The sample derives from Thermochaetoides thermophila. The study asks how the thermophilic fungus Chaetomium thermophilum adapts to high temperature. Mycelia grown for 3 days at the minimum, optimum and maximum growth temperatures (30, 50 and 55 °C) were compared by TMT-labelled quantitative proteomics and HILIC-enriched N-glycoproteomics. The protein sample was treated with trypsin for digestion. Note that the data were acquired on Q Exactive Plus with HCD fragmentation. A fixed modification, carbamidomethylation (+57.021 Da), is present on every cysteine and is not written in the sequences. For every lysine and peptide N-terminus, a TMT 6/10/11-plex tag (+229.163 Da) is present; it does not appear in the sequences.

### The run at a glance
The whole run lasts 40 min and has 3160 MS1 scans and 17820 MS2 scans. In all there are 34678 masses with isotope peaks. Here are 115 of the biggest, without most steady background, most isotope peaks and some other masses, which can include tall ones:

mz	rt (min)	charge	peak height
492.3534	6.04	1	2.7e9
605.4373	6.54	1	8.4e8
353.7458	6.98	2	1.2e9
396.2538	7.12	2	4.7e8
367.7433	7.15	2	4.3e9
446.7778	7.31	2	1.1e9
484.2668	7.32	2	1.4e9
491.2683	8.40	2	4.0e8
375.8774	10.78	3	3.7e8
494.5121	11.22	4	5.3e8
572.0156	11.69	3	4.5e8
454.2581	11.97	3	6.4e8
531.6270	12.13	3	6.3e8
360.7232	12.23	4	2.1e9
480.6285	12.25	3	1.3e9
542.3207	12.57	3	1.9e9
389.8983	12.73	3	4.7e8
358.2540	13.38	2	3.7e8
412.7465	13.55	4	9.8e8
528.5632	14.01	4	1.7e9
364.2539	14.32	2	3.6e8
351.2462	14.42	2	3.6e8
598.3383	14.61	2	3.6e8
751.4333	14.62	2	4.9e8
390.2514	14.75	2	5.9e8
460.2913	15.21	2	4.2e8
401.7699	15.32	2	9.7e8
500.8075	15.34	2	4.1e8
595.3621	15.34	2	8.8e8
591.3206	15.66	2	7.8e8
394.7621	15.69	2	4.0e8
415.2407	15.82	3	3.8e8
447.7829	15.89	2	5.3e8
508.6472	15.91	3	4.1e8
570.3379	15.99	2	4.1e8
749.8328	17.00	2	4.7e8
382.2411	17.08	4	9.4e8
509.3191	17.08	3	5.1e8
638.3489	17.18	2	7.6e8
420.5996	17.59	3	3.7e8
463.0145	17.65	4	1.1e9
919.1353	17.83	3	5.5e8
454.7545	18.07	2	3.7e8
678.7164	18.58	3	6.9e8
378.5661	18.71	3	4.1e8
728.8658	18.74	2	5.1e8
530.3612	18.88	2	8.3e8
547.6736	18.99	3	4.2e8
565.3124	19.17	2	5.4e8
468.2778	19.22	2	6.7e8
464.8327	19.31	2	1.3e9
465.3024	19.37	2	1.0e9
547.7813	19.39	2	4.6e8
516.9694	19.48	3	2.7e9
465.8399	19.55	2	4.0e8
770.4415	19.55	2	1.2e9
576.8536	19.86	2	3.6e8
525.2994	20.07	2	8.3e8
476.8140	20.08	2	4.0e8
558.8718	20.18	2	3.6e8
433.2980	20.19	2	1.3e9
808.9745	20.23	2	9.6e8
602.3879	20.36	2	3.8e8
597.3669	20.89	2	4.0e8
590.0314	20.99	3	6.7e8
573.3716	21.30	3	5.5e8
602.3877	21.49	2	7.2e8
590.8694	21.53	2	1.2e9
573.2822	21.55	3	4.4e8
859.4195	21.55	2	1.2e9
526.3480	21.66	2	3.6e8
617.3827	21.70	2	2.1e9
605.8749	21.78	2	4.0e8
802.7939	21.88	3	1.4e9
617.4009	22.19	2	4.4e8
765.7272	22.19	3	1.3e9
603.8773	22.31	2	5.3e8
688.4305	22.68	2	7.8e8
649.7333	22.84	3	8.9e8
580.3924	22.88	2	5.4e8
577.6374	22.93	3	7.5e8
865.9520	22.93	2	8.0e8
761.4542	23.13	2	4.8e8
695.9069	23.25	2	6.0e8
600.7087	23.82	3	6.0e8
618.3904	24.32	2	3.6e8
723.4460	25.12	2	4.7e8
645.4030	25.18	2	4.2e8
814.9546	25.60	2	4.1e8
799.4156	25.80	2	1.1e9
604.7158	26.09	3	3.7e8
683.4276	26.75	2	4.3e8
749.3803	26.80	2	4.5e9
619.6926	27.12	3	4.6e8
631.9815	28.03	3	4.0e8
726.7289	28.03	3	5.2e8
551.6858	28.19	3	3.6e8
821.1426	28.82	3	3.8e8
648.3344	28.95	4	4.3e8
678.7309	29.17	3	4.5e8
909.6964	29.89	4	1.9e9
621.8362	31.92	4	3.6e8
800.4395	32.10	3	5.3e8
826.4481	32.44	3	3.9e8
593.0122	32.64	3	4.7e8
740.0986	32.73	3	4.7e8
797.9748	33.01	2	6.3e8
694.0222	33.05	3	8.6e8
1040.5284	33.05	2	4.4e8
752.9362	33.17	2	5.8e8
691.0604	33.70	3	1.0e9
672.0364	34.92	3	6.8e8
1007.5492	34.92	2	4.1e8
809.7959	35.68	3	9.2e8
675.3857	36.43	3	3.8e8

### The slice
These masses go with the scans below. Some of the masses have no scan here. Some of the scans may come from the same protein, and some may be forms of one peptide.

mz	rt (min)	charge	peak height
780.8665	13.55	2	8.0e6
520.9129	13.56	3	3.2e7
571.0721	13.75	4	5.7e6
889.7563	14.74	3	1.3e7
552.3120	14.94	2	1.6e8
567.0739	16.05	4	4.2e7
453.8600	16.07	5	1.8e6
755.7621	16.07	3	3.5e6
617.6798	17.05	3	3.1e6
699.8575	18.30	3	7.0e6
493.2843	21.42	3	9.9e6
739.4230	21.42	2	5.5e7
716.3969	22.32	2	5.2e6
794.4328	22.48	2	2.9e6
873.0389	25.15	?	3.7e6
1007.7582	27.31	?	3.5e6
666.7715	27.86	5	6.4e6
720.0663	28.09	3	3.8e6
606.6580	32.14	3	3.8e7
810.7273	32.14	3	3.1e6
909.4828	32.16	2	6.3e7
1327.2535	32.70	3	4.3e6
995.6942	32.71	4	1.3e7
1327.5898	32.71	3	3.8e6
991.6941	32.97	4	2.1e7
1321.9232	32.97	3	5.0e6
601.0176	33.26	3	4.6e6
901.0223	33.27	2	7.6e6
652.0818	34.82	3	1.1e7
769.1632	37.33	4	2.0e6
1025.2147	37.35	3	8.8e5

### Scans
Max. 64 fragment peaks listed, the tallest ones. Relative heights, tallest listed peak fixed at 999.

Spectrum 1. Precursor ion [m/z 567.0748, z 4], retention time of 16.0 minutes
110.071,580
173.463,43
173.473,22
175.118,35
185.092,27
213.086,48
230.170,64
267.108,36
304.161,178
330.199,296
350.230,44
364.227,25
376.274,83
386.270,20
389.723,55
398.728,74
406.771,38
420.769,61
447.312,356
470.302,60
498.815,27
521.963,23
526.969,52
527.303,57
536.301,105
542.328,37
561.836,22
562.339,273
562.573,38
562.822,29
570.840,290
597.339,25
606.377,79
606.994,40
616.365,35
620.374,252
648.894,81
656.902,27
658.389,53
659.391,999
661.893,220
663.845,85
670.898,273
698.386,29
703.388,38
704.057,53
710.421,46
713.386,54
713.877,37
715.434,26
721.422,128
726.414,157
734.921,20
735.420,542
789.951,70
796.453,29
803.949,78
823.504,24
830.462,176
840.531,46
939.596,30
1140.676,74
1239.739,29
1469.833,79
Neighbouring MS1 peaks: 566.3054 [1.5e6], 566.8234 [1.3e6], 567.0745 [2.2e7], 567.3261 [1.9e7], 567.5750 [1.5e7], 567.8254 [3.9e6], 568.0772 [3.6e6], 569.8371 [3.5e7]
Match: RPMIIVGSGVTEHPDAK, 99%
Ions assigned:
y1 +K	376.274
y2 +A	447.312
y3 +D	562.339
y4 +P	659.391
y4++	330.199
y5 +H	796.453
y5++	398.728
y11++	663.845
y12++ +V	713.386
b1 +R	386.270
b4++ +PMI	364.227
b5 +I	840.531
b5++	420.769
b6 +V	939.596
b6++	470.302
b7++ +G	498.815
b8++ +S	542.328
b9 +G	1140.676
b9++	570.840
b10 +V	1239.739
b10++	620.374
b11++ +T	670.898
b12 +E	1469.833
b12++	735.420
b13++ +H	803.949
b13+++	536.301
b15+++ +PD	606.994
y5-H2O++	389.723
b3-NH3	597.339
b4-NH3	710.421
b5-NH3	823.504
b9-H2O++	561.836
b11-H2O++	661.893
b12-H2O++	726.414
parent-H2O++++	562.573
parent-NH3++++	562.822
internal-PD-CO	185.092
internal-PD	213.086
internal-EH	267.108
immonium H	110.071
whole tag	230.170

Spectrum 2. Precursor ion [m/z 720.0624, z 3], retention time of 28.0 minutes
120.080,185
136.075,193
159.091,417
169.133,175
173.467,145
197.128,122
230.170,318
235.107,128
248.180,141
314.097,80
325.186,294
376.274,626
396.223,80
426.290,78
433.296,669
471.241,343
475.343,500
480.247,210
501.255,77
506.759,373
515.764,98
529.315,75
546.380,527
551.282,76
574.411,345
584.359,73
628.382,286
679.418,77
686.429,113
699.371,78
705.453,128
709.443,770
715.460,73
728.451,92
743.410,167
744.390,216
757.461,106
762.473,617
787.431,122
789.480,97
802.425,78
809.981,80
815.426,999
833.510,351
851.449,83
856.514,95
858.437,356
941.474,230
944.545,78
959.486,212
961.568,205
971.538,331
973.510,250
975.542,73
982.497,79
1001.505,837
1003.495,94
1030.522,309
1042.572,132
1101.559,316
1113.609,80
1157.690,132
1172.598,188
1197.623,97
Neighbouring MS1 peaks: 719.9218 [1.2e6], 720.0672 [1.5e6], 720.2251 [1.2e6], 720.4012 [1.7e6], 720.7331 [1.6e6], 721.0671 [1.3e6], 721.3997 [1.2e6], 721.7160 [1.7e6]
Match: PVASCAWPVQAGMVVK, 90%
Ions assigned:
y1 +K	376.274
y2 +V	475.343
y3 +V	574.411
y4 +M	705.453
y5 +G	762.473
y6 +A	833.510
y7 +Q	961.568
y9 +PV	1157.690
b2 +PV	426.290
b4 +AS	584.359
b5 +C	744.390
b6 +A	815.426
b7 +W	1001.505
b9 +PV	1197.623
y7-NH3	944.545
y14-NH3++	858.437
a6	787.431
a7	973.510
internal-PV-CO	169.133
internal-PV	197.128
internal-PVQ	325.186
internal-PVQA	396.223
immonium W	159.091
whole tag	230.170

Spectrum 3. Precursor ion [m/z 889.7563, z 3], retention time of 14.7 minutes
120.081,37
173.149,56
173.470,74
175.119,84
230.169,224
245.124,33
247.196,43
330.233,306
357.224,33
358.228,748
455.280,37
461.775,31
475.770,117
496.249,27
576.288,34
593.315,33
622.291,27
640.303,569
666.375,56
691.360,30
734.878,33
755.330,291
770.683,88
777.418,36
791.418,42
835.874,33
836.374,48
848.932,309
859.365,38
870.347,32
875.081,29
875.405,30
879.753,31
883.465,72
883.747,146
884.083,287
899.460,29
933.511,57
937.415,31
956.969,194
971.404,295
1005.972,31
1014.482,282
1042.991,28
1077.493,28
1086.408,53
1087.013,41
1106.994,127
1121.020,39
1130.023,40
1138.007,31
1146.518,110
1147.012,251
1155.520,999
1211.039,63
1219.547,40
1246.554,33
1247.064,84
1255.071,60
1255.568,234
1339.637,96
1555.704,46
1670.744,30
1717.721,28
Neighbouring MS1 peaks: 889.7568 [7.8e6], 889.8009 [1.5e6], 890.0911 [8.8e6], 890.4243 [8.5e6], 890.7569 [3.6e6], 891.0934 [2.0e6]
Match: QPPNQRPGGYGSLDTDDGSSFSR, 99%
Ions assigned:
y1 +R	175.119
y4 +SFS	496.249
y6 +GS	640.303
y7 +D	755.330
y9 +TD	971.404
y17	1717.721
y17++	859.365
y18++ +R	937.415
y21++ +PNQ	1106.994
y22++ +P	1155.520
y22+++	770.683
b1 +Q	358.228
b2 +P	455.280
b4 +PN	666.375
b6++ +QR	475.770
b11++	691.360
b12++ +S	734.878
b13++ +L	791.418
b14++ +D	848.932
b15++ +T	899.460
b16++ +D	956.969
b17++ +D	1014.482
b18++ +G	1042.991
b20++ +SS	1130.023
b22++ +FS	1247.064
y2-NH3	245.124
y6-H2O	622.291
y22-H2O++	1146.518
y22-NH3++	1147.012
b6-NH3	933.511
b17-NH3++	1005.972
b19-H2O++	1077.493
b20-H2O++	1121.020
a1	330.233
parent-H2O+++	883.747
parent-NH3+++	884.083
internal-PPNQR	593.315
immonium F	120.081
whole tag	230.169

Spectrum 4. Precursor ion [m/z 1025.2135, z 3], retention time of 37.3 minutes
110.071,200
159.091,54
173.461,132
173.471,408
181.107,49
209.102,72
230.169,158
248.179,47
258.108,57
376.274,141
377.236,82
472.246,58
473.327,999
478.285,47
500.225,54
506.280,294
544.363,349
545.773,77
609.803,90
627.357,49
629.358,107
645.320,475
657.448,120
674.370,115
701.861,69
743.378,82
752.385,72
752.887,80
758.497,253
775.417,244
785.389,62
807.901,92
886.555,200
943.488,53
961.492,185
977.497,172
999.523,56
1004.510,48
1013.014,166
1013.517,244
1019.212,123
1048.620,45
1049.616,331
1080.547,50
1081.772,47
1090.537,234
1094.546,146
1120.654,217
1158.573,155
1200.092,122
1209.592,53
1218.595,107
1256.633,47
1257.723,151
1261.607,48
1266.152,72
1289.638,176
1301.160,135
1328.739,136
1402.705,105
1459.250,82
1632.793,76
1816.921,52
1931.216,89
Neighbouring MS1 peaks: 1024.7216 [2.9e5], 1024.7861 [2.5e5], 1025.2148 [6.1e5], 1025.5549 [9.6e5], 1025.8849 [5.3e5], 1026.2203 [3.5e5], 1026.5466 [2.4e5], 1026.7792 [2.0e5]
Match: FEPATWEQALTEIAHAYQTLAPK, 99%
Ions assigned:
y1 +K	376.274
y2 +P	473.327
y3 +A	544.363
y4 +L	657.448
y5 +T	758.497
y6 +Q	886.555
y7 +Y	1049.616
y8 +A	1120.654
y9++ +H	629.358
y10 +A	1328.739
b1 +F	377.236
b2 +E	506.280
b4 +PA	674.370
b5 +T	775.417
b6 +W	961.492
b7 +E	1090.537
b8 +Q	1218.595
b9 +A	1289.638
b10 +L	1402.705
b12 +TE	1632.793
b14 +IA	1816.921
b15++ +H	977.497
b16++ +A	1013.014
b17++ +Y	1094.546
b18++ +Q	1158.573
b21++ +TLA	1301.160
b6-H2O	943.488
b16-NH3++	1004.510
b19-H2O++	1200.092
b20-H2O++	1256.633
a2	478.285
parent-H2O+++	1019.212
internal-AH-CO	181.107
internal-AH	209.102
internal-EQ	258.108
internal-HAYQ	500.225
immonium H	110.071
immonium W	159.091
whole tag	230.169
b16++ 13C	1013.517

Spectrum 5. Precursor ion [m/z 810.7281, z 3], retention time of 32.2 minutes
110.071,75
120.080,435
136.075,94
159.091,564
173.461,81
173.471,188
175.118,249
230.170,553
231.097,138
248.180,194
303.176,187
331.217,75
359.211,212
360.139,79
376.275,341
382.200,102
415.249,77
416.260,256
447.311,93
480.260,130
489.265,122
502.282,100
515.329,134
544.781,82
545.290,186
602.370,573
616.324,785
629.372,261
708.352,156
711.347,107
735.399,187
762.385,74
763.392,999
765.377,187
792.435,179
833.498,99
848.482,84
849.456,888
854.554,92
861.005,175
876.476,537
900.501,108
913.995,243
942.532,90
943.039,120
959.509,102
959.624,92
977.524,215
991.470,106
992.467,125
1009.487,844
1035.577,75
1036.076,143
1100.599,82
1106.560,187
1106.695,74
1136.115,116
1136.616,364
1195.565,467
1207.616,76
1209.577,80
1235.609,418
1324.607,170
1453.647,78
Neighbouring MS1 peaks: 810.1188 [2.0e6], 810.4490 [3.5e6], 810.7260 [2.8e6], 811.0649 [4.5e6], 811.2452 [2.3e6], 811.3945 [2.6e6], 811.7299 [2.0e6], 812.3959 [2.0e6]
Match: NASNFLTEEWCGYNVLQR, 99%
Ions assigned:
y1 +R	175.118
y2 +Q	303.176
y3 +L	416.260
y4 +V	515.329
y5 +N	629.372
y6 +Y	792.435
y7 +G	849.456
y8 +C	1009.487
y9 +W	1195.565
y10 +E	1324.607
y11 +E	1453.647
b2 +NA	415.249
b3 +S	502.282
b4 +N	616.324
b5 +F	763.392
b6 +L	876.476
b7 +T	977.524
b8 +E	1106.560
b9 +E	1235.609
y8-NH3	992.467
b7-H2O	959.509
a5	735.399
a6	848.482
a9	1207.616
internal-TE	231.097
internal-TEE	360.139
immonium F	120.080
immonium Y	136.075
immonium W	159.091
whole tag	230.170

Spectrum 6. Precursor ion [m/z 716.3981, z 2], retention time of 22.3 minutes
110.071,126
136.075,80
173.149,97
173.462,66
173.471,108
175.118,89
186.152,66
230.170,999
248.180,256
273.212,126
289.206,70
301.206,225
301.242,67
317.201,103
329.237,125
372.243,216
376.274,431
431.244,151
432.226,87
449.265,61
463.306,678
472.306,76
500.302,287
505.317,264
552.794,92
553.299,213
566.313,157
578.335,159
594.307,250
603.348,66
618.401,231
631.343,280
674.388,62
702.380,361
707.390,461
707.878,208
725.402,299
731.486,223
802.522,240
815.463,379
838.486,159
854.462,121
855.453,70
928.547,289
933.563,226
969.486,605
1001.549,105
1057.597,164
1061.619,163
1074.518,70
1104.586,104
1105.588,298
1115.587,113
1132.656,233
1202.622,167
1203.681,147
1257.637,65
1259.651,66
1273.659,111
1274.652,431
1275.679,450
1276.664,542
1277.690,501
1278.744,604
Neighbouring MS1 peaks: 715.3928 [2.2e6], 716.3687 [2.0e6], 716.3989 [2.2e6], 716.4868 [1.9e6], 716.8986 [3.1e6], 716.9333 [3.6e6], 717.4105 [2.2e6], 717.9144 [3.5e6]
Match: SNYLFN[Deamidated]SK, 99%
Ions assigned:
y1 +K	376.274
y2 +S	463.306
y3 +N[Deamidated]	578.335
y4 +F	725.402
y5 +L	838.486
y6 +Y	1001.549
y7 +N	1115.587
b1 +S	317.201
b2 +N	431.244
b3 +Y	594.307
b4 +L	707.390
b5 +F	854.462
b6 +N[Deamidated]	969.486
a1	289.206
a3	566.313
parent-NH3++	707.878
immonium Y	136.075
whole tag	230.170

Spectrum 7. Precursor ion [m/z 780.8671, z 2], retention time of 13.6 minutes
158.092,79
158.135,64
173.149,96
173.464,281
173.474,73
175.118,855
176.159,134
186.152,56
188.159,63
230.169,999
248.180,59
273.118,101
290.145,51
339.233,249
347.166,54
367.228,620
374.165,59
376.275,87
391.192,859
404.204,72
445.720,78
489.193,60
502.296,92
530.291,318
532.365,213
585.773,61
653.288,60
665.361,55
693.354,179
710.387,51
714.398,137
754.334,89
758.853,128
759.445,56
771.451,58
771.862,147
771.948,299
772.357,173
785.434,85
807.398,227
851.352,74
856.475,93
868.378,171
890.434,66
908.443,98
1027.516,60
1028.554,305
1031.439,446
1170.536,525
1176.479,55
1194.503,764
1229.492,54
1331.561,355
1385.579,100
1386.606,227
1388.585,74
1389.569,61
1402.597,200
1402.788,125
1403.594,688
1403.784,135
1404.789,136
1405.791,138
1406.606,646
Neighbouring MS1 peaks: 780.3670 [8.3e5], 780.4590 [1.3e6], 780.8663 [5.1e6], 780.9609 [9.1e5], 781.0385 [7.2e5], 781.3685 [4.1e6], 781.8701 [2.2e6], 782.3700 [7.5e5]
Match: HYYNTFDTDR, 99%
Ions assigned:
y1 +R	175.118
y2 +D	290.145
y3 +T	391.192
y5 +FD	653.288
y6 +T	754.334
y7 +N	868.378
y8 +Y	1031.439
y9 +Y	1194.503
b1 +H	367.228
b2 +Y	530.291
b3 +Y	693.354
b4 +N	807.398
b5 +T	908.443
b7 +FD	1170.536
b7++	585.773
b9 +TD	1386.606
y1-NH3	158.092
y2-NH3	273.118
y3-NH3	374.165
y4-NH3	489.193
y7-NH3	851.352
b5-H2O	890.434
b5-H2O++	445.720
a1	339.233
a2	502.296
a3	665.361
parent-H2O++	771.862
parent-NH3++	772.357
whole tag	230.169

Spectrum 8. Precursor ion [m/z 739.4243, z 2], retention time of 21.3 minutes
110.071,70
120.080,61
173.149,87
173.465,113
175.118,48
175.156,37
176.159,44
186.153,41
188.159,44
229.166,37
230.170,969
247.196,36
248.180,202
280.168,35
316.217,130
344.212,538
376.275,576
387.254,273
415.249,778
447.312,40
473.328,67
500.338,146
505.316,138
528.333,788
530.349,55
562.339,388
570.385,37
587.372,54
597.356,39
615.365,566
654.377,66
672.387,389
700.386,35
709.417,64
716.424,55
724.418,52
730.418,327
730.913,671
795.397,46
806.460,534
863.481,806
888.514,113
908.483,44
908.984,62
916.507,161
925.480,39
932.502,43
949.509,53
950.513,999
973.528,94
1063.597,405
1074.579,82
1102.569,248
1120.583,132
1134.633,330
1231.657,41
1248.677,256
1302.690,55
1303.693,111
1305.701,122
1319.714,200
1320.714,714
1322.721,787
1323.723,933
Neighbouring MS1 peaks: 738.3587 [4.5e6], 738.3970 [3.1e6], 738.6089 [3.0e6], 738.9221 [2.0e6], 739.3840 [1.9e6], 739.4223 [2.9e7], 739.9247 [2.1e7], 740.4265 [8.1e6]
Match: NALSGPFGEK, 99%
Ions assigned:
y1 +K	376.275
y2 +E	505.316
y3 +G	562.339
y5 +PF	806.460
y6 +G	863.481
y7 +S	950.513
y8 +L	1063.597
y9 +A	1134.633
b1 +N	344.212
b2 +A	415.249
b3 +L	528.333
b4 +S	615.365
b5 +G	672.387
b7 +PF	916.507
b8 +G	973.528
b9 +E	1102.569
y7-H2O	932.502
b4-H2O	597.356
b5-H2O	654.377
a1	316.217
a2	387.254
a3	500.338
a4	587.372
a7	888.514
a9	1074.579
parent-H2O++	730.418
parent-NH3++	730.913
immonium F	120.080
whole tag	230.170

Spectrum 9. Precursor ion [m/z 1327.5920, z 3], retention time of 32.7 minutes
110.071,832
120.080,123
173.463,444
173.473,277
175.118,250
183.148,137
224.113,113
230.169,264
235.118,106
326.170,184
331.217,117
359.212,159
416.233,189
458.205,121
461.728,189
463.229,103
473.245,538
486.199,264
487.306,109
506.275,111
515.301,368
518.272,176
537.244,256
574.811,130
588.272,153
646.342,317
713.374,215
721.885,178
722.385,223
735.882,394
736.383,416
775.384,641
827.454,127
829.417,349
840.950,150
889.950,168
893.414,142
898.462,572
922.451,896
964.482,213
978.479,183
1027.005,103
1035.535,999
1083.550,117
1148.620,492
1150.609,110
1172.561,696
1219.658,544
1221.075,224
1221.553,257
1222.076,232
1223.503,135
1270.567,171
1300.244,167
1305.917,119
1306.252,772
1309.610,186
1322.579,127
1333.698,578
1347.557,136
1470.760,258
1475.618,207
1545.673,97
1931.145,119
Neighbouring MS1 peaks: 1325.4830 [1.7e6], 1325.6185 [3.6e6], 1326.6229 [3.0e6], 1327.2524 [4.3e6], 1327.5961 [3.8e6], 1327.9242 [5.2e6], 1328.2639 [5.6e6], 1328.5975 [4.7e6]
Match: EGVMEFLLANHPLDCPICDQGGECDLQDQSM[Oxidation]R selected as M+1, 98%
Ions assigned:
y1 +R	175.118
y4 +QSM[Oxidation]	537.244
y7 +LQD	893.414
b1 +E	359.212
b2 +G	416.233
b3 +V	515.301
b4 +M	646.342
b5 +E	775.384
b6 +F	922.451
b7 +L	1035.535
b8 +L	1148.620
b9 +A	1219.658
b10 +N	1333.698
b11 +H	1470.760
b11++	735.882
b13++ +PL	840.950
b14++ +D	898.462
b15++ +C	978.479
b16++ +P	1027.005
b17++ +I	1083.550
b19++ +CD	1221.075
y4-CH4SO	473.245
y5-CH4SO	588.272
y7-CH4SO	829.417
y12-CH4SO	1347.557
y13-CH4SO	1475.618
b14-NH3++	889.950
a1	331.217
a3	487.306
parent-CH4SO+++	1305.917
internal-HP	235.118
internal-PLD	326.170
internal-HPLD	463.229
internal-PLDC	486.199
immonium H	110.071
immonium F	120.080
whole tag	230.169
b11++ 13C	736.383
parent-CH4SO+++ 13C	1306.252

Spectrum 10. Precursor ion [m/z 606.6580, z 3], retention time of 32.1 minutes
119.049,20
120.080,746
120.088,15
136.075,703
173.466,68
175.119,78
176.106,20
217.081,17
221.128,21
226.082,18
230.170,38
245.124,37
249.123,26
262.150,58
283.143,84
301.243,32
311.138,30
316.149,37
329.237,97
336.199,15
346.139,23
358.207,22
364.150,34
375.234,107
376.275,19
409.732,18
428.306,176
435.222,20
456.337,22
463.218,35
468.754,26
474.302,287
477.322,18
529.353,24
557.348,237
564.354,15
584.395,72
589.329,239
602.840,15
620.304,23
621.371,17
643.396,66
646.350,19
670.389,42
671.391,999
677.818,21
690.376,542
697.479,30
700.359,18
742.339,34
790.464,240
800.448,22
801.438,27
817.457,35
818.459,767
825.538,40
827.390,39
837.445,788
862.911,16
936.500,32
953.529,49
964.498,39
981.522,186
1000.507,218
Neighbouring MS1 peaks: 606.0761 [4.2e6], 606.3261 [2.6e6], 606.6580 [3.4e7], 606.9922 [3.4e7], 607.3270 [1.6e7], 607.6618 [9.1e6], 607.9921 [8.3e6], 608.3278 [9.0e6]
Match: VVENFYFTDVISR, 99%
Ions assigned:
y1 +R	175.119
y2 +S	262.150
y3 +I	375.234
y4 +V	474.302
y5 +D	589.329
y6 +T	690.376
y7 +F	837.445
y8 +Y	1000.507
b1 +V	329.237
b2 +V	428.306
b3 +E	557.348
b4 +N	671.391
b5 +F	818.459
b6 +Y	981.522
y2-NH3	245.124
y3-NH3	358.207
b5-H2O	800.448
b5-NH3	801.438
b6-NH3	964.498
a1	301.243
a3	529.353
a4	643.396
a5	790.464
a6	953.529
internal-TD	217.081
internal-FT-CO	221.128
internal-FT	249.123
internal-FY-CO	283.143
internal-FY	311.138
internal-TDV	316.149
internal-FTD-H2O	346.139
internal-FTD	364.150
internal-FTDV	463.218
immonium F	120.080
immonium Y	136.075
whole tag	230.170

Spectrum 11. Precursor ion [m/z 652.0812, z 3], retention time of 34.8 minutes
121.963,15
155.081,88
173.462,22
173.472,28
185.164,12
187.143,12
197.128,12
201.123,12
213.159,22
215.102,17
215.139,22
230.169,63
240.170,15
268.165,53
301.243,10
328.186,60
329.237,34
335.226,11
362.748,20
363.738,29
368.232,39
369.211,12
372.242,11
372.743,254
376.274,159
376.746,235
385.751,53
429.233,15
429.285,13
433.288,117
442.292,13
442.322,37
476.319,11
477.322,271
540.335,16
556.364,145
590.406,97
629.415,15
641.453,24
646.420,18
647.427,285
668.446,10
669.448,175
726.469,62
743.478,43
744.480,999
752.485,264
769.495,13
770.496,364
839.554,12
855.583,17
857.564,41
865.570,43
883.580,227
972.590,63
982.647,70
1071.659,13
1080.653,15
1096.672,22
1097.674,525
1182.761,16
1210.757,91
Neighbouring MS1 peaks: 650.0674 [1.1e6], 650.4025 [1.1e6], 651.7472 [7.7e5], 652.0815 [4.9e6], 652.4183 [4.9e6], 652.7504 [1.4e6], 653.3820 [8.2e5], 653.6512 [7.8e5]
Match: unidentified

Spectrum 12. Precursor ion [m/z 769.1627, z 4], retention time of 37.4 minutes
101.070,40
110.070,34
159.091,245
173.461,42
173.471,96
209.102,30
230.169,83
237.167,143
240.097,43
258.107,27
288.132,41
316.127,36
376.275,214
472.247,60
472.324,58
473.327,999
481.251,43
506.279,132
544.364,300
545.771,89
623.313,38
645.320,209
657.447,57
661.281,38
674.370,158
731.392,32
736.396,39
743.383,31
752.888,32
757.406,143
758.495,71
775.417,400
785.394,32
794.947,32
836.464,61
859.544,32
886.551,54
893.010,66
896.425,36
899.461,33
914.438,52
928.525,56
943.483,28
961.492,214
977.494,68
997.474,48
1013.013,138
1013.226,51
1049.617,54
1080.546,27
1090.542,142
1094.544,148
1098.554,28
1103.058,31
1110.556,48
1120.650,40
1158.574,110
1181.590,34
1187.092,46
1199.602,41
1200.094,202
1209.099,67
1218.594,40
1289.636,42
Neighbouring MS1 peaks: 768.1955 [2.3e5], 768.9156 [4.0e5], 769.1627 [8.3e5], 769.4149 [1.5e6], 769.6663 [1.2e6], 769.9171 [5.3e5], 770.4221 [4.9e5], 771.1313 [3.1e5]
The same neutral mass as scan 4, at another charge and at about the same time. Shared peaks include that scan's y1, y2, y3, y4, y5, y6, y7 and y8.
Match: FEPATWEQALTEIAHAYQTLAPK, 99%
Ions assigned:
y1 +K	376.275
y2 +P	473.327
y2++	237.167
y3 +A	544.364
y4 +L	657.447
y5 +T	758.495
y6 +Q	886.551
y7 +Y	1049.617
y8 +A	1120.650
y13++	836.464
y14++ +L	893.010
y15++ +A	928.525
b2 +FE	506.279
b4 +PA	674.370
b5 +T	775.417
b6 +W	961.492
b7 +E	1090.542
b8 +Q	1218.594
b9 +A	1289.636
b15++	977.494
b16++ +A	1013.013
b17++ +Y	1094.544
b18++ +Q	1158.574
b19++ +T	1209.099
b5-H2O	757.406
b6-H2O	943.483
b19-H2O++	1200.094
internal-AH	209.102
internal-EQ-H2O	240.097
internal-EQ	258.107
internal-TW	288.132
internal-WE	316.127
immonium Q	101.070
immonium H	110.070
immonium W	159.091
whole tag	230.169

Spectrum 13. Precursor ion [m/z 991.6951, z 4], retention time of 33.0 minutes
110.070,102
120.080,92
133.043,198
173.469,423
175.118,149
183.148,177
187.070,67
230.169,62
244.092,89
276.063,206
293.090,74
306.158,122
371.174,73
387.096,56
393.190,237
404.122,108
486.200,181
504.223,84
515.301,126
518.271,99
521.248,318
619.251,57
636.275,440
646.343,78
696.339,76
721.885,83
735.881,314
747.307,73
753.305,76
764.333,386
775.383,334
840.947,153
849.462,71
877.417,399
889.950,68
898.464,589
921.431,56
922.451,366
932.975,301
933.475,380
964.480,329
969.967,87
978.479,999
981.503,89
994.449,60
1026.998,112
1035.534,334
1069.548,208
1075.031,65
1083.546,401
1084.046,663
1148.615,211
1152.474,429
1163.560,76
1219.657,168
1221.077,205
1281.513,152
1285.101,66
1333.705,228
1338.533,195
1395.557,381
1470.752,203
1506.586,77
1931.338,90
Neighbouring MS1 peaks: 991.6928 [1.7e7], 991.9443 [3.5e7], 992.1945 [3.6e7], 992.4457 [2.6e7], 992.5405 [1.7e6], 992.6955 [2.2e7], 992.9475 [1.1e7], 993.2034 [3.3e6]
Match: EGVMEFLLANHPLDCPICDQGGECDLQDQSMR, 99%
Ions assigned:
y1 +R	175.118
y2 +M	306.158
y3 +S	393.190
y4 +Q	521.248
y5 +D	636.275
y6 +Q	764.333
y7 +L	877.417
y9 +CD	1152.474
y10 +E	1281.513
y11 +G	1338.533
y12 +G	1395.557
b3 +EGV	515.301
b4 +M	646.343
b5 +E	775.383
b6 +F	922.451
b7 +L	1035.534
b8 +L	1148.615
b9 +A	1219.657
b10 +N	1333.705
b11 +H	1470.752
b11++	735.881
b13++ +PL	840.947
b14++ +D	898.464
b15++ +C	978.479
b16++ +P	1026.998
b17++ +I	1083.546
b18++ +C	1163.560
b19++ +D	1221.077
b20++ +Q	1285.101
y4-NH3	504.223
y5-NH3	619.251
y6-NH3	747.307
y13-NH3	1506.586
y13-H2O++	753.305
b14-NH3++	889.950
b15-NH3++	969.967
b17-NH3++	1075.031
internal-GE	187.070
internal-DQ	244.092
internal-DC	276.063
internal-CPI	371.174
internal-CDQ	404.122
internal-PLDC	486.200
internal-PLDCPI	696.339
immonium H	110.070
immonium F	120.080
immonium C(cam)	133.043
whole tag	230.169
b17++ 13C	1084.046

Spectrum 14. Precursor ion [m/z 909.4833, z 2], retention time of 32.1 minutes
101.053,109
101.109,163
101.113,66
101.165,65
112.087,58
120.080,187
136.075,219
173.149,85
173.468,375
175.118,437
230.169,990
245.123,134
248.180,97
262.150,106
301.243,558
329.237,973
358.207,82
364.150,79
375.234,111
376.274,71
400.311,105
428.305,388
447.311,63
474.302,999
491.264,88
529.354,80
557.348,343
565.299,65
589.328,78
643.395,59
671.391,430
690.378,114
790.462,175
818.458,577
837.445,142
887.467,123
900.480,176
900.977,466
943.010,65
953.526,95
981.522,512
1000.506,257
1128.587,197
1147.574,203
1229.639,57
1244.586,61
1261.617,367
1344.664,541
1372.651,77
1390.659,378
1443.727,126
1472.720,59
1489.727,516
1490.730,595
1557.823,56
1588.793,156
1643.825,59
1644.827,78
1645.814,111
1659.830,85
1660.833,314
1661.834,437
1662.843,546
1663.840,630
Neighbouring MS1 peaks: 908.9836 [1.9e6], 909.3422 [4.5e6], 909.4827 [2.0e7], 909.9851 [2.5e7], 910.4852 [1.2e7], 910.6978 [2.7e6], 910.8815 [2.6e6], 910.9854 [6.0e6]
Same neutral mass as scan 10, at another charge and at about the same time. Recurring here: scan 10's y1, y2, y3, y4, y5, y6, y7 and y8.
Match: VVENFYFTDVISR, 99%
Ions assigned:
y1 +R	175.118
y2 +S	262.150
y3 +I	375.234
y4 +V	474.302
y5 +D	589.328
y6 +T	690.378
y7 +F	837.445
y8 +Y	1000.506
y9 +F	1147.574
y10 +N	1261.617
y11 +E	1390.659
y12 +V	1489.727
b1 +V	329.237
b2 +V	428.305
b3 +E	557.348
b4 +N	671.391
b5 +F	818.458
b6 +Y	981.522
b7 +F	1128.587
b8 +T	1229.639
b9 +D	1344.664
b10 +V	1443.727
y2-NH3	245.123
y3-NH3	358.207
y10-NH3	1244.586
y11-H2O	1372.651
a1	301.243
a2	400.311
a3	529.354
a4	643.395
a5	790.462
a6	953.526
parent-H2O++	900.480
parent-NH3++	900.977
internal-FTD	364.150
immonium R-NH3	112.087
immonium F	120.080
immonium Y	136.075
whole tag	230.169
y12 13C	1490.730

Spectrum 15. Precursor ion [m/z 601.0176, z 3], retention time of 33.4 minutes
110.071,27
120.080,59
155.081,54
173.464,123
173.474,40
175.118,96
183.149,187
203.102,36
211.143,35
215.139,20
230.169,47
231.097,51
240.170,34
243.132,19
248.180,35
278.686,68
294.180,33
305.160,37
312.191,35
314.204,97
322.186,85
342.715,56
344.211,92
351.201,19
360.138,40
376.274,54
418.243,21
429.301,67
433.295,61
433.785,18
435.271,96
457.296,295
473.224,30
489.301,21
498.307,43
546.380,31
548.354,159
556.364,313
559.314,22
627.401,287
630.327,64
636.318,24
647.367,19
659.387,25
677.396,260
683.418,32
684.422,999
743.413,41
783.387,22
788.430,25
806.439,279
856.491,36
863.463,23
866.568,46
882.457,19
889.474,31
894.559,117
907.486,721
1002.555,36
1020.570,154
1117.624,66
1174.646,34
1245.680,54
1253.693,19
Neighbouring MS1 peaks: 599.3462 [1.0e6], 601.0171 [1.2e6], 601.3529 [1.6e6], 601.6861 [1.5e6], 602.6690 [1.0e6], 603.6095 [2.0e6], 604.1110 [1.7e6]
Match: NIVAGPITEELLFR, 99%
Ions assigned:
y1 +R	175.118
y2 +F	322.186
y3 +L	435.271
y4 +L	548.354
y5 +E	677.396
y6 +E	806.439
y7 +T	907.486
y8 +I	1020.570
y9 +P	1117.624
y9++	559.314
y10 +G	1174.646
y11 +A	1245.680
b1 +N	344.211
b2 +I	457.296
b3 +V	556.364
b4 +A	627.401
b5 +G	684.422
b7 +PI	894.559
b10 +TEE	1253.693
y2-NH3	305.160
y3-NH3	418.243
y5-H2O	659.387
y6-H2O	788.430
y7-H2O	889.474
y8-H2O	1002.555
a2	429.301
a7	866.568
internal-GP	155.081
internal-PI-CO	183.149
internal-TE-CO	203.102
internal-PI	211.143
internal-IT	215.139
internal-TE	231.097
internal-EL	243.132
internal-PIT-H2O	294.180
internal-PIT	312.191
internal-TEE	360.138
internal-ITEE	473.224
immonium F	120.080
whole tag	230.169

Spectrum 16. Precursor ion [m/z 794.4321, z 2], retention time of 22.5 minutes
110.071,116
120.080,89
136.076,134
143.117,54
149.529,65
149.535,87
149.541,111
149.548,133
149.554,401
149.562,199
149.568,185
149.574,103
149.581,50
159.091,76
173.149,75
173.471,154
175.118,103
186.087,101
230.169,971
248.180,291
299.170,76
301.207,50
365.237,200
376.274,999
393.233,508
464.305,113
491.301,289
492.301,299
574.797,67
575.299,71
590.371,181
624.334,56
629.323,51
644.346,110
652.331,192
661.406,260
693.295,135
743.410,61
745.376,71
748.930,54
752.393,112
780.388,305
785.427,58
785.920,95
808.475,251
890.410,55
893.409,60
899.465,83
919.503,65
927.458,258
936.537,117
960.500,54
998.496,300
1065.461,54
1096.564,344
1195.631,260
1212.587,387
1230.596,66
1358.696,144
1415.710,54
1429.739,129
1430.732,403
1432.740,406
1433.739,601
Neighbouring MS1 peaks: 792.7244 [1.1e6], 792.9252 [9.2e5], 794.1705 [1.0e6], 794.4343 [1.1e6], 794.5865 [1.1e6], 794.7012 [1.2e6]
Match: YVCQFAVDK, 99%
Ions assigned:
y1 +K	376.274
y2 +D	491.301
y3 +V	590.371
y4 +A	661.406
y5 +F	808.475
y6 +Q	936.537
y7 +C	1096.564
y8 +V	1195.631
b1 +Y	393.233
b2 +V	492.301
b3 +C	652.331
b4 +Q	780.388
b5 +F	927.458
b6 +A	998.496
b8 +VD	1212.587
y6-NH3	919.503
a1	365.237
a2	464.305
a3	624.334
a4	752.393
a5	899.465
parent-H2O++	785.427
parent-NH3++	785.920
immonium F	120.080
immonium Y	136.076
whole tag	230.169

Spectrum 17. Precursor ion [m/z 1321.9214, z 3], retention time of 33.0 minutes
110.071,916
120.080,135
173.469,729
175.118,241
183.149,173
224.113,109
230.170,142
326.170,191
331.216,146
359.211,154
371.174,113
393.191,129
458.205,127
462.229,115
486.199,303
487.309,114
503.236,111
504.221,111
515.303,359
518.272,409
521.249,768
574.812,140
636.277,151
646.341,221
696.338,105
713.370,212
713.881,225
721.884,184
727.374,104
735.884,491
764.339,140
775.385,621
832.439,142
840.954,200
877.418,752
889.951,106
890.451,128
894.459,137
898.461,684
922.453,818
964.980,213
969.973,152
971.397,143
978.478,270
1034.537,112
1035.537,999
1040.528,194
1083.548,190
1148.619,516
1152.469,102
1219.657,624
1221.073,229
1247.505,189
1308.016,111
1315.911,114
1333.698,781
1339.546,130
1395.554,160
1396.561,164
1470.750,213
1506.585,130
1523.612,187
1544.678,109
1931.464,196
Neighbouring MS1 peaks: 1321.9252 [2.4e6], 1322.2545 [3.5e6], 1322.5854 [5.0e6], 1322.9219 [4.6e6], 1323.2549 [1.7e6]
Same neutral mass as scan 13, at another charge and at about the same time. Shared peaks include scan 13's y1, y3, y4, y5, y6, y7, y9 and y12.
Match: EGVMEFLLANHPLDCPICDQGGECDLQDQSMR, 99%
Ions assigned:
y1 +R	175.118
y3 +SM	393.191
y4 +Q	521.249
y5 +D	636.277
y6 +Q	764.339
y7 +L	877.418
y9 +CD	1152.469
y12 +GGE	1395.554
y13 +Q	1523.612
y21++	1247.505
b1 +E	359.211
b3 +GV	515.303
b4 +M	646.341
b5 +E	775.385
b6 +F	922.453
b7 +L	1035.537
b8 +L	1148.619
b9 +A	1219.657
b10 +N	1333.698
b11 +H	1470.750
b11++	735.884
b13++ +PL	840.954
b14++ +D	898.461
b15++ +C	978.478
b17++ +PI	1083.548
b19++ +CD	1221.073
y4-H2O	503.236
y4-NH3	504.221
y13-NH3	1506.585
b11-NH3++	727.374
b13-NH3++	832.439
b14-NH3++	889.951
b15-NH3++	969.973
a1	331.216
a3	487.309
a6	894.459
parent-H2O+++	1315.911
internal-PLD	326.170
internal-CPI	371.174
internal-PLDC	486.199
internal-PLDCPI	696.338
immonium H	110.071
immonium F	120.080
whole tag	230.170
b14-NH3++ 13C	890.451
y12 13C	1396.561

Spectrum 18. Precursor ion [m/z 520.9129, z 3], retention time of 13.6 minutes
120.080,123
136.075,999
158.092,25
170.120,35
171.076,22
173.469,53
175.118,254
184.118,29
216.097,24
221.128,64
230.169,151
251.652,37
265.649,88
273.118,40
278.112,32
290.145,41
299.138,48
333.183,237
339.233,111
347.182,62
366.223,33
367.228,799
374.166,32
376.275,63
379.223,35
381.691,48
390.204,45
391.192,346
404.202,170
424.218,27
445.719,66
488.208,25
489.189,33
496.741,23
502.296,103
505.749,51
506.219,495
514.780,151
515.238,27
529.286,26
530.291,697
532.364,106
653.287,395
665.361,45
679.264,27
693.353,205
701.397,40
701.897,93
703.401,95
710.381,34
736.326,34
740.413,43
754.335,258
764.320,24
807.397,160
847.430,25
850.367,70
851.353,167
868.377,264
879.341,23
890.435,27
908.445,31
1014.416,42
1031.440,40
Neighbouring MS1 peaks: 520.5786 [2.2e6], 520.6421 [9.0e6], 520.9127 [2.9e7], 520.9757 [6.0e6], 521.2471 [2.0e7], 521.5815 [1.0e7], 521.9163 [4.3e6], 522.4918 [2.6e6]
Same neutral mass as scan 7, at another charge and at about the same time. Shared peaks include that scan's b5, y1, y2, y3, y5, y6, y7 and y8.
Match: HYYNTFDTDR, 99%
Ions assigned:
y1 +R	175.118
y2 +D	290.145
y3 +T	391.192
y4 +D	506.219
y5 +F	653.287
y6 +T	754.335
y7 +N	868.377
y8 +Y	1031.440
b1 +H	367.228
b1++	184.118
b2 +Y	530.291
b2++	265.649
b3 +Y	693.353
b3++	347.182
b4 +N	807.397
b4++	404.202
b5 +T	908.445
y1-NH3	158.092
y2-NH3	273.118
y3-NH3	374.166
y4-H2O	488.208
y4-NH3	489.189
y6-H2O	736.326
y7-H2O	850.367
y7-NH3	851.353
y8-NH3	1014.416
b5-H2O	890.435
b5-H2O++	445.719
a1	339.233
a2	502.296
a3	665.361
parent-NH3+++	515.238
internal-NT	216.097
internal-YN	278.112
immonium F	120.080
immonium Y	136.075
whole tag	230.169

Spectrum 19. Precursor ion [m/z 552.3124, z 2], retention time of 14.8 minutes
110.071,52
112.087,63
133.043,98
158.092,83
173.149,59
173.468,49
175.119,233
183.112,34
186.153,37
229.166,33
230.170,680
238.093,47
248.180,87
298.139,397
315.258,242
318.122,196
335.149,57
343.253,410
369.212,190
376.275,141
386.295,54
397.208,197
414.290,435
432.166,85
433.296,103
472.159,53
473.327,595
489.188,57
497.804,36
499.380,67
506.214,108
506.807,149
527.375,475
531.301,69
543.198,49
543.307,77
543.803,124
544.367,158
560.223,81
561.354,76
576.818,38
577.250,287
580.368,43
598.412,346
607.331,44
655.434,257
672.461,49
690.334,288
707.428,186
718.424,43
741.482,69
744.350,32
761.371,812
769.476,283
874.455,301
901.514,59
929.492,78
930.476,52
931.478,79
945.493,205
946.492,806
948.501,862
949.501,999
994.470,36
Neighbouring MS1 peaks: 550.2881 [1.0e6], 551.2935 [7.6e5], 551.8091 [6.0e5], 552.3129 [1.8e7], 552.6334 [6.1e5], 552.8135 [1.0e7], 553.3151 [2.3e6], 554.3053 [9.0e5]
Match: LAIAGNCR, 99%
Ions assigned:
y1 +R	175.119
y2 +C	335.149
y4 +GN	506.214
y5 +A	577.250
y6 +I	690.334
y7 +A	761.371
b1 +L	343.253
b2 +A	414.290
b3 +I	527.375
b4 +A	598.412
b5 +G	655.434
b6 +N	769.476
y1-NH3	158.092
y2-NH3	318.122
y3-NH3	432.166
y4-NH3	489.188
y5-NH3	560.223
y7-NH3	744.350
a1	315.258
a2	386.295
a3	499.380
a6	741.482
parent-H2O++	543.307
parent-NH3++	543.803
immonium R-NH3	112.087
immonium C(cam)	133.043
whole tag	230.170

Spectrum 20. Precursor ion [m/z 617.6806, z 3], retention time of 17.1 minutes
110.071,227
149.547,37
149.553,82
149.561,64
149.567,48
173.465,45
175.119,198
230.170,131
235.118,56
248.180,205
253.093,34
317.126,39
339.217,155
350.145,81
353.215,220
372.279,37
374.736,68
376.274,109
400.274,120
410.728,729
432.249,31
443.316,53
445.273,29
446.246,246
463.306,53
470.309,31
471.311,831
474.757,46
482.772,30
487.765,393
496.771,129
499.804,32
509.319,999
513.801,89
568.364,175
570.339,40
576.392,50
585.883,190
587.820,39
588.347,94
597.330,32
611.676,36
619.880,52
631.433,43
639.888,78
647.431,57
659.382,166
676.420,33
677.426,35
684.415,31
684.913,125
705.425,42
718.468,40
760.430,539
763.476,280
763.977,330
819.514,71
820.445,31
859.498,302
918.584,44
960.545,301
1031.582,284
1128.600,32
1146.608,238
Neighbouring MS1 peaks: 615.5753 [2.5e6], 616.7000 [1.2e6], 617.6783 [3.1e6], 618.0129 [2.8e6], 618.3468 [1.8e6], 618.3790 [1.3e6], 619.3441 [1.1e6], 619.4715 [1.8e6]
Match: GLAPHDATVTASNLVR, 99%
Ions assigned:
y1 +R	175.119
y5	588.347
y6 +A	659.382
y7 +T	760.430
y8 +V	859.498
y9 +T	960.545
y10 +A	1031.582
y11 +D	1146.608
b2 +GL	400.274
b3 +A	471.311
b4 +P	568.364
b5 +H	705.425
b5++	353.215
b6 +D	820.445
b6++	410.728
b7++ +A	446.246
b8++ +T	496.771
y5-H2O	570.339
y11-H2O	1128.600
b8-H2O++	487.765
b10-H2O++	587.820
a2	372.279
a3	443.316
a5	677.426
parent-H2O+++	611.676
internal-PH	235.118
internal-HD	253.093
internal-PHD	350.145
immonium H	110.071
whole tag	230.170

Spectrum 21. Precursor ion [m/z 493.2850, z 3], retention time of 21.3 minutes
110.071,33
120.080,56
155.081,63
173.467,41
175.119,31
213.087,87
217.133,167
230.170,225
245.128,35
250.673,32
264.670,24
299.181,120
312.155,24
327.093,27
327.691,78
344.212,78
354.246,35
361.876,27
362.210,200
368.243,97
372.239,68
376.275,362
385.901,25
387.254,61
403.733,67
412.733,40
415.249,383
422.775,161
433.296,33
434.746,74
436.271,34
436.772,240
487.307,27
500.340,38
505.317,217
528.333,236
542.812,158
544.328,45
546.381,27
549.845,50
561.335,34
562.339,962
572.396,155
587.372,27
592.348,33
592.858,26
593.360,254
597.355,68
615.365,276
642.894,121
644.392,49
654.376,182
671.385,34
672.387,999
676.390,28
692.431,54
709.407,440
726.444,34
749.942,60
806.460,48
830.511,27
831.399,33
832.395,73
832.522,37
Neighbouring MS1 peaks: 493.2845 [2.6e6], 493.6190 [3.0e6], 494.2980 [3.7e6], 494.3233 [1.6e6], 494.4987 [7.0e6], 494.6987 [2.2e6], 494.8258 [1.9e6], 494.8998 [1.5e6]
Same neutral mass as scan 8, in a different charge state and at about the same time. Shared peaks include that scan's b2, b3, b4, b5, y1, y2, y3 and y5.
Match: NALSGPFGEK, 99%
Ions assigned:
y1 +K	376.275
y2 +E	505.317
y3 +G	562.339
y4 +F	709.407
y5 +P	806.460
y5++	403.733
b1 +N	344.212
b2 +A	415.249
b3 +L	528.333
b4 +S	615.365
b5 +G	672.387
y2-H2O	487.307
y3-H2O	544.328
b4-H2O	597.355
b5-H2O	654.376
a2	387.254
a3	500.340
a4	587.372
a5	644.392
internal-GP	155.081
internal-PF-CO	217.133
internal-PF	245.128
immonium F	120.080
whole tag	230.170

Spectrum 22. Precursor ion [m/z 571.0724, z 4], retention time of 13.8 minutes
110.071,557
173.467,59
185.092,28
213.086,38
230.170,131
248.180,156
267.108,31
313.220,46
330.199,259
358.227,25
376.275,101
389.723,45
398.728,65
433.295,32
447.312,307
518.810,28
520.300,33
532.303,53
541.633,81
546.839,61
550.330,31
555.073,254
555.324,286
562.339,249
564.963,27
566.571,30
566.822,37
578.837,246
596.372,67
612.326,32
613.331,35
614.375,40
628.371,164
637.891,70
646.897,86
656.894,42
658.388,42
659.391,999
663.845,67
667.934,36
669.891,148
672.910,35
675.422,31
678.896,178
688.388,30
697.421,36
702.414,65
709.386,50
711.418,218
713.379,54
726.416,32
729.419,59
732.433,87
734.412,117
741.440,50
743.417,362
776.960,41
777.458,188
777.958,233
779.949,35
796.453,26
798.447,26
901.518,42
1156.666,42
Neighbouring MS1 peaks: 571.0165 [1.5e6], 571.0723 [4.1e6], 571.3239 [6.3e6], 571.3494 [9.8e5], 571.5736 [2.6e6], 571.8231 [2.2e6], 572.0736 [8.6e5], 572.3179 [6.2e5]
Against scan 1, the neutral mass is about 15.99 Da heavier. Recurring here: that scan's y2, y3, y4, y4++, y5, y5++, y11++ and y12++. Moved by the same mass, divided by the ion's charge: scan 1's b8++ to 550.330, b9 to 1156.666, b9++ to 578.837, b10++ to 628.371, b11++ to 678.896.
Match: RPM[Oxidation]IIVGSGVTEHPDAK, 99%
Ions assigned:
y1 +K	376.275
y2 +A	447.312
y3 +D	562.339
y4 +P	659.391
y4++	330.199
y5 +H	796.453
y5++	398.728
y11++	663.845
y12++ +V	713.379
b8++	550.330
b9 +G	1156.666
b9++	578.837
b10++ +V	628.371
b11++ +T	678.896
b12++ +E	743.417
b13+++ +H	541.633
b15+++ +PD	612.326
y5-H2O++	389.723
b3-NH3	613.331
b4-NH3	726.416
b11-H2O++	669.891
b12-H2O++	734.412
parent-CH4SO++++	555.073
parent-H2O++++	566.571
internal-PD-CO	185.092
internal-PD	213.086
internal-EH	267.108
immonium H	110.071
whole tag	230.170
parent-CH4SO++++ 13C	555.324
parent-H2O++++ 13C	566.822

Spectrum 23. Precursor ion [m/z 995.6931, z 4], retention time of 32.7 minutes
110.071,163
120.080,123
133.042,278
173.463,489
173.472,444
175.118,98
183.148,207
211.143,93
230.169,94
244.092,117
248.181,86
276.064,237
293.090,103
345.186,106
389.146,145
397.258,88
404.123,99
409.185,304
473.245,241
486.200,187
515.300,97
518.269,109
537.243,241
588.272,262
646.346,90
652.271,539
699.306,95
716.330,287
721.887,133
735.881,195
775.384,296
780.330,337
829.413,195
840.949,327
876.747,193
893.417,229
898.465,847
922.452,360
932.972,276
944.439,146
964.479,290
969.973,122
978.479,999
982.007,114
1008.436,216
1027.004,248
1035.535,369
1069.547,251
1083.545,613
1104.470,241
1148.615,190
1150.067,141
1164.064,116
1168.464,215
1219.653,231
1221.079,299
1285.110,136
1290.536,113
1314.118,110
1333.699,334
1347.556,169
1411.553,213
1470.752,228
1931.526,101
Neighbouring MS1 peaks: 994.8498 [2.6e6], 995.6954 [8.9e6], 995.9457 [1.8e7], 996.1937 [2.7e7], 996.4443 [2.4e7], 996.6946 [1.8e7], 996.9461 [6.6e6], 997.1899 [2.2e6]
Compared with scan 13, this peptide measures about 15.99 Da heavier. The peaks in common include that scan's b13++, b14++, b15++, b16++, b17++, b19++, b20++ and y1. Moved by the same mass: scan 13's y3 to 409.185, y4 to 537.243, y5 to 652.271, y6 to 780.330, y7 to 893.417.
Match: EGVMEFLLANHPLDCPICDQGGECDLQDQSM[Oxidation]R, 99%
Ions assigned:
y1 +R	175.118
y3 +SM[Oxidation]	409.185
y4 +Q	537.243
y5 +D	652.271
y6 +Q	780.330
y7 +L	893.417
y8 +D	1008.436
y9 +C	1168.464
y12 +GGE	1411.553
b3 +EGV	515.300
b4 +M	646.346
b5 +E	775.384
b6 +F	922.452
b7 +L	1035.535
b8 +L	1148.615
b9 +A	1219.653
b10 +N	1333.699
b11 +H	1470.752
b11++	735.881
b13++ +PL	840.949
b14++ +D	898.465
b15++ +C	978.479
b16++ +P	1027.004
b17++ +I	1083.545
b19++ +CD	1221.079
b20++ +Q	1285.110
y3-CH4SO	345.186
y4-CH4SO	473.245
y5-CH4SO	588.272
y6-CH4SO	716.330
y7-CH4SO	829.413
y8-CH4SO	944.439
y9-CH4SO	1104.470
y11-CH4SO	1290.536
y12-CH4SO	1347.556
b15-NH3++	969.973
internal-PL-CO	183.148
internal-PL	211.143
internal-DQ	244.092
internal-DC	276.064
internal-LDC	389.146
internal-CDQ	404.123
internal-PLDC	486.200
immonium H	110.071
immonium F	120.080
immonium C(cam)	133.042
whole tag	230.169

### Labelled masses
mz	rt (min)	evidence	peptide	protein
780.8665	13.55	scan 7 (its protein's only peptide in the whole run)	HYYNTFDTDR	Nuclear transport factor 2 (G0SAM3) (rests on one peptide)
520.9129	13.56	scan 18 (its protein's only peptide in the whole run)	HYYNTFDTDR	Nuclear transport factor 2 (G0SAM3) (rests on one peptide)
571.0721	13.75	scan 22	RPM[Oxidation]IIVGSGVTEHPDAK	NADH-ubiquinone oxidoreductase 78 kDa subunit, mitochondrial (G0RYA1)
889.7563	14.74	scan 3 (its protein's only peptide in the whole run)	QPPNQRPGGYGSLDTDDGSSFSR	t-SNARE coiled-coil homology domain-containing protein (G0SF67) (rests on one peptide)
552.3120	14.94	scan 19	LAIAGNCR	NADH-ubiquinone oxidoreductase 78 kDa subunit, mitochondrial (G0RYA1)
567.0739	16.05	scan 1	RPMIIVGSGVTEHPDAK	NADH-ubiquinone oxidoreductase 78 kDa subunit, mitochondrial (G0RYA1)
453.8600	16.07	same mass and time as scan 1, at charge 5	RPMIIVGSGVTEHPDAK	NADH-ubiquinone oxidoreductase 78 kDa subunit, mitochondrial (G0RYA1)
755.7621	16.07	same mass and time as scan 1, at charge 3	RPMIIVGSGVTEHPDAK	NADH-ubiquinone oxidoreductase 78 kDa subunit, mitochondrial (G0RYA1)
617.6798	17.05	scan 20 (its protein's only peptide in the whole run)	GLAPHDATVTASNLVR	Zn(2)-C6 fungal-type domain-containing protein (G0S4N9) (rests on one peptide)
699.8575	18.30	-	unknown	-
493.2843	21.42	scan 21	NALSGPFGEK	NADH-ubiquinone oxidoreductase 78 kDa subunit, mitochondrial (G0RYA1)
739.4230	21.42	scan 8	NALSGPFGEK	NADH-ubiquinone oxidoreductase 78 kDa subunit, mitochondrial (G0RYA1)
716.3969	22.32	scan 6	SNYLFN[Deamidated]SK	NADH-ubiquinone oxidoreductase 78 kDa subunit, mitochondrial (G0RYA1)
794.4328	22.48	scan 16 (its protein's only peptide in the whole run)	YVCQFAVDK	DNA-(Apurinic or apyrimidinic site) lyase-like protein (G0S8Y8) (rests on one peptide)
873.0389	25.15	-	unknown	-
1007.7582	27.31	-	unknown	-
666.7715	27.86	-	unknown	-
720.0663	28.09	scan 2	PVASCAWPVQAGMVVK	NADH-ubiquinone oxidoreductase 78 kDa subunit, mitochondrial (G0RYA1)
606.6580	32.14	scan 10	VVENFYFTDVISR	NADH-ubiquinone oxidoreductase 78 kDa subunit, mitochondrial (G0RYA1)
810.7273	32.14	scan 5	NASNFLTEEWCGYNVLQR	NADH-ubiquinone oxidoreductase 78 kDa subunit, mitochondrial (G0RYA1)
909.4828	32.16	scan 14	VVENFYFTDVISR	NADH-ubiquinone oxidoreductase 78 kDa subunit, mitochondrial (G0RYA1)
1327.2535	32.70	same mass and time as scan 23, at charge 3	EGVMEFLLANHPLDCPICDQGGECDLQDQSM[Oxidation]R	NADH-ubiquinone oxidoreductase 78 kDa subunit, mitochondrial (G0RYA1)
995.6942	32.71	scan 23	EGVMEFLLANHPLDCPICDQGGECDLQDQSM[Oxidation]R	NADH-ubiquinone oxidoreductase 78 kDa subunit, mitochondrial (G0RYA1)
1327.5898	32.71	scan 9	EGVMEFLLANHPLDCPICDQGGECDLQDQSM[Oxidation]R selected as M+1	NADH-ubiquinone oxidoreductase 78 kDa subunit, mitochondrial (G0RYA1)
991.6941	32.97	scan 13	EGVMEFLLANHPLDCPICDQGGECDLQDQSMR	NADH-ubiquinone oxidoreductase 78 kDa subunit, mitochondrial (G0RYA1)
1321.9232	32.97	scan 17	EGVMEFLLANHPLDCPICDQGGECDLQDQSMR	NADH-ubiquinone oxidoreductase 78 kDa subunit, mitochondrial (G0RYA1)
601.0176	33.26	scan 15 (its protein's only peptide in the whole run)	NIVAGPITEELLFR	intramembrane prenyl-peptidase Rce1 (G0S535) (rests on one peptide)
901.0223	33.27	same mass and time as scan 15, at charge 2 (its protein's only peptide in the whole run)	NIVAGPITEELLFR	intramembrane prenyl-peptidase Rce1 (G0S535) (rests on one peptide)
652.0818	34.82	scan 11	unknown	-
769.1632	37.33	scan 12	FEPATWEQALTEIAHAYQTLAPK	NADH-ubiquinone oxidoreductase 78 kDa subunit, mitochondrial (G0RYA1)
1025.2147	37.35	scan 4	FEPATWEQALTEIAHAYQTLAPK	NADH-ubiquinone oxidoreductase 78 kDa subunit, mitochondrial (G0RYA1)

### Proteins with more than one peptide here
- Scans 1, 2, 4, 5, 6, 8, 9, 10, 12, 13, 14, 17, 19, 21, 22 and 23: 9 peptides of NADH-ubiquinone oxidoreductase 78 kDa subunit, mitochondrial (CTHT_0005960, G0RYA1, Chaetomium thermophilum). These scans cover residues 79-86, 98-113, 124-155, 325-347, 398-405, 469-478, 484-500, 513-530 and 699-711 of its 750 residues.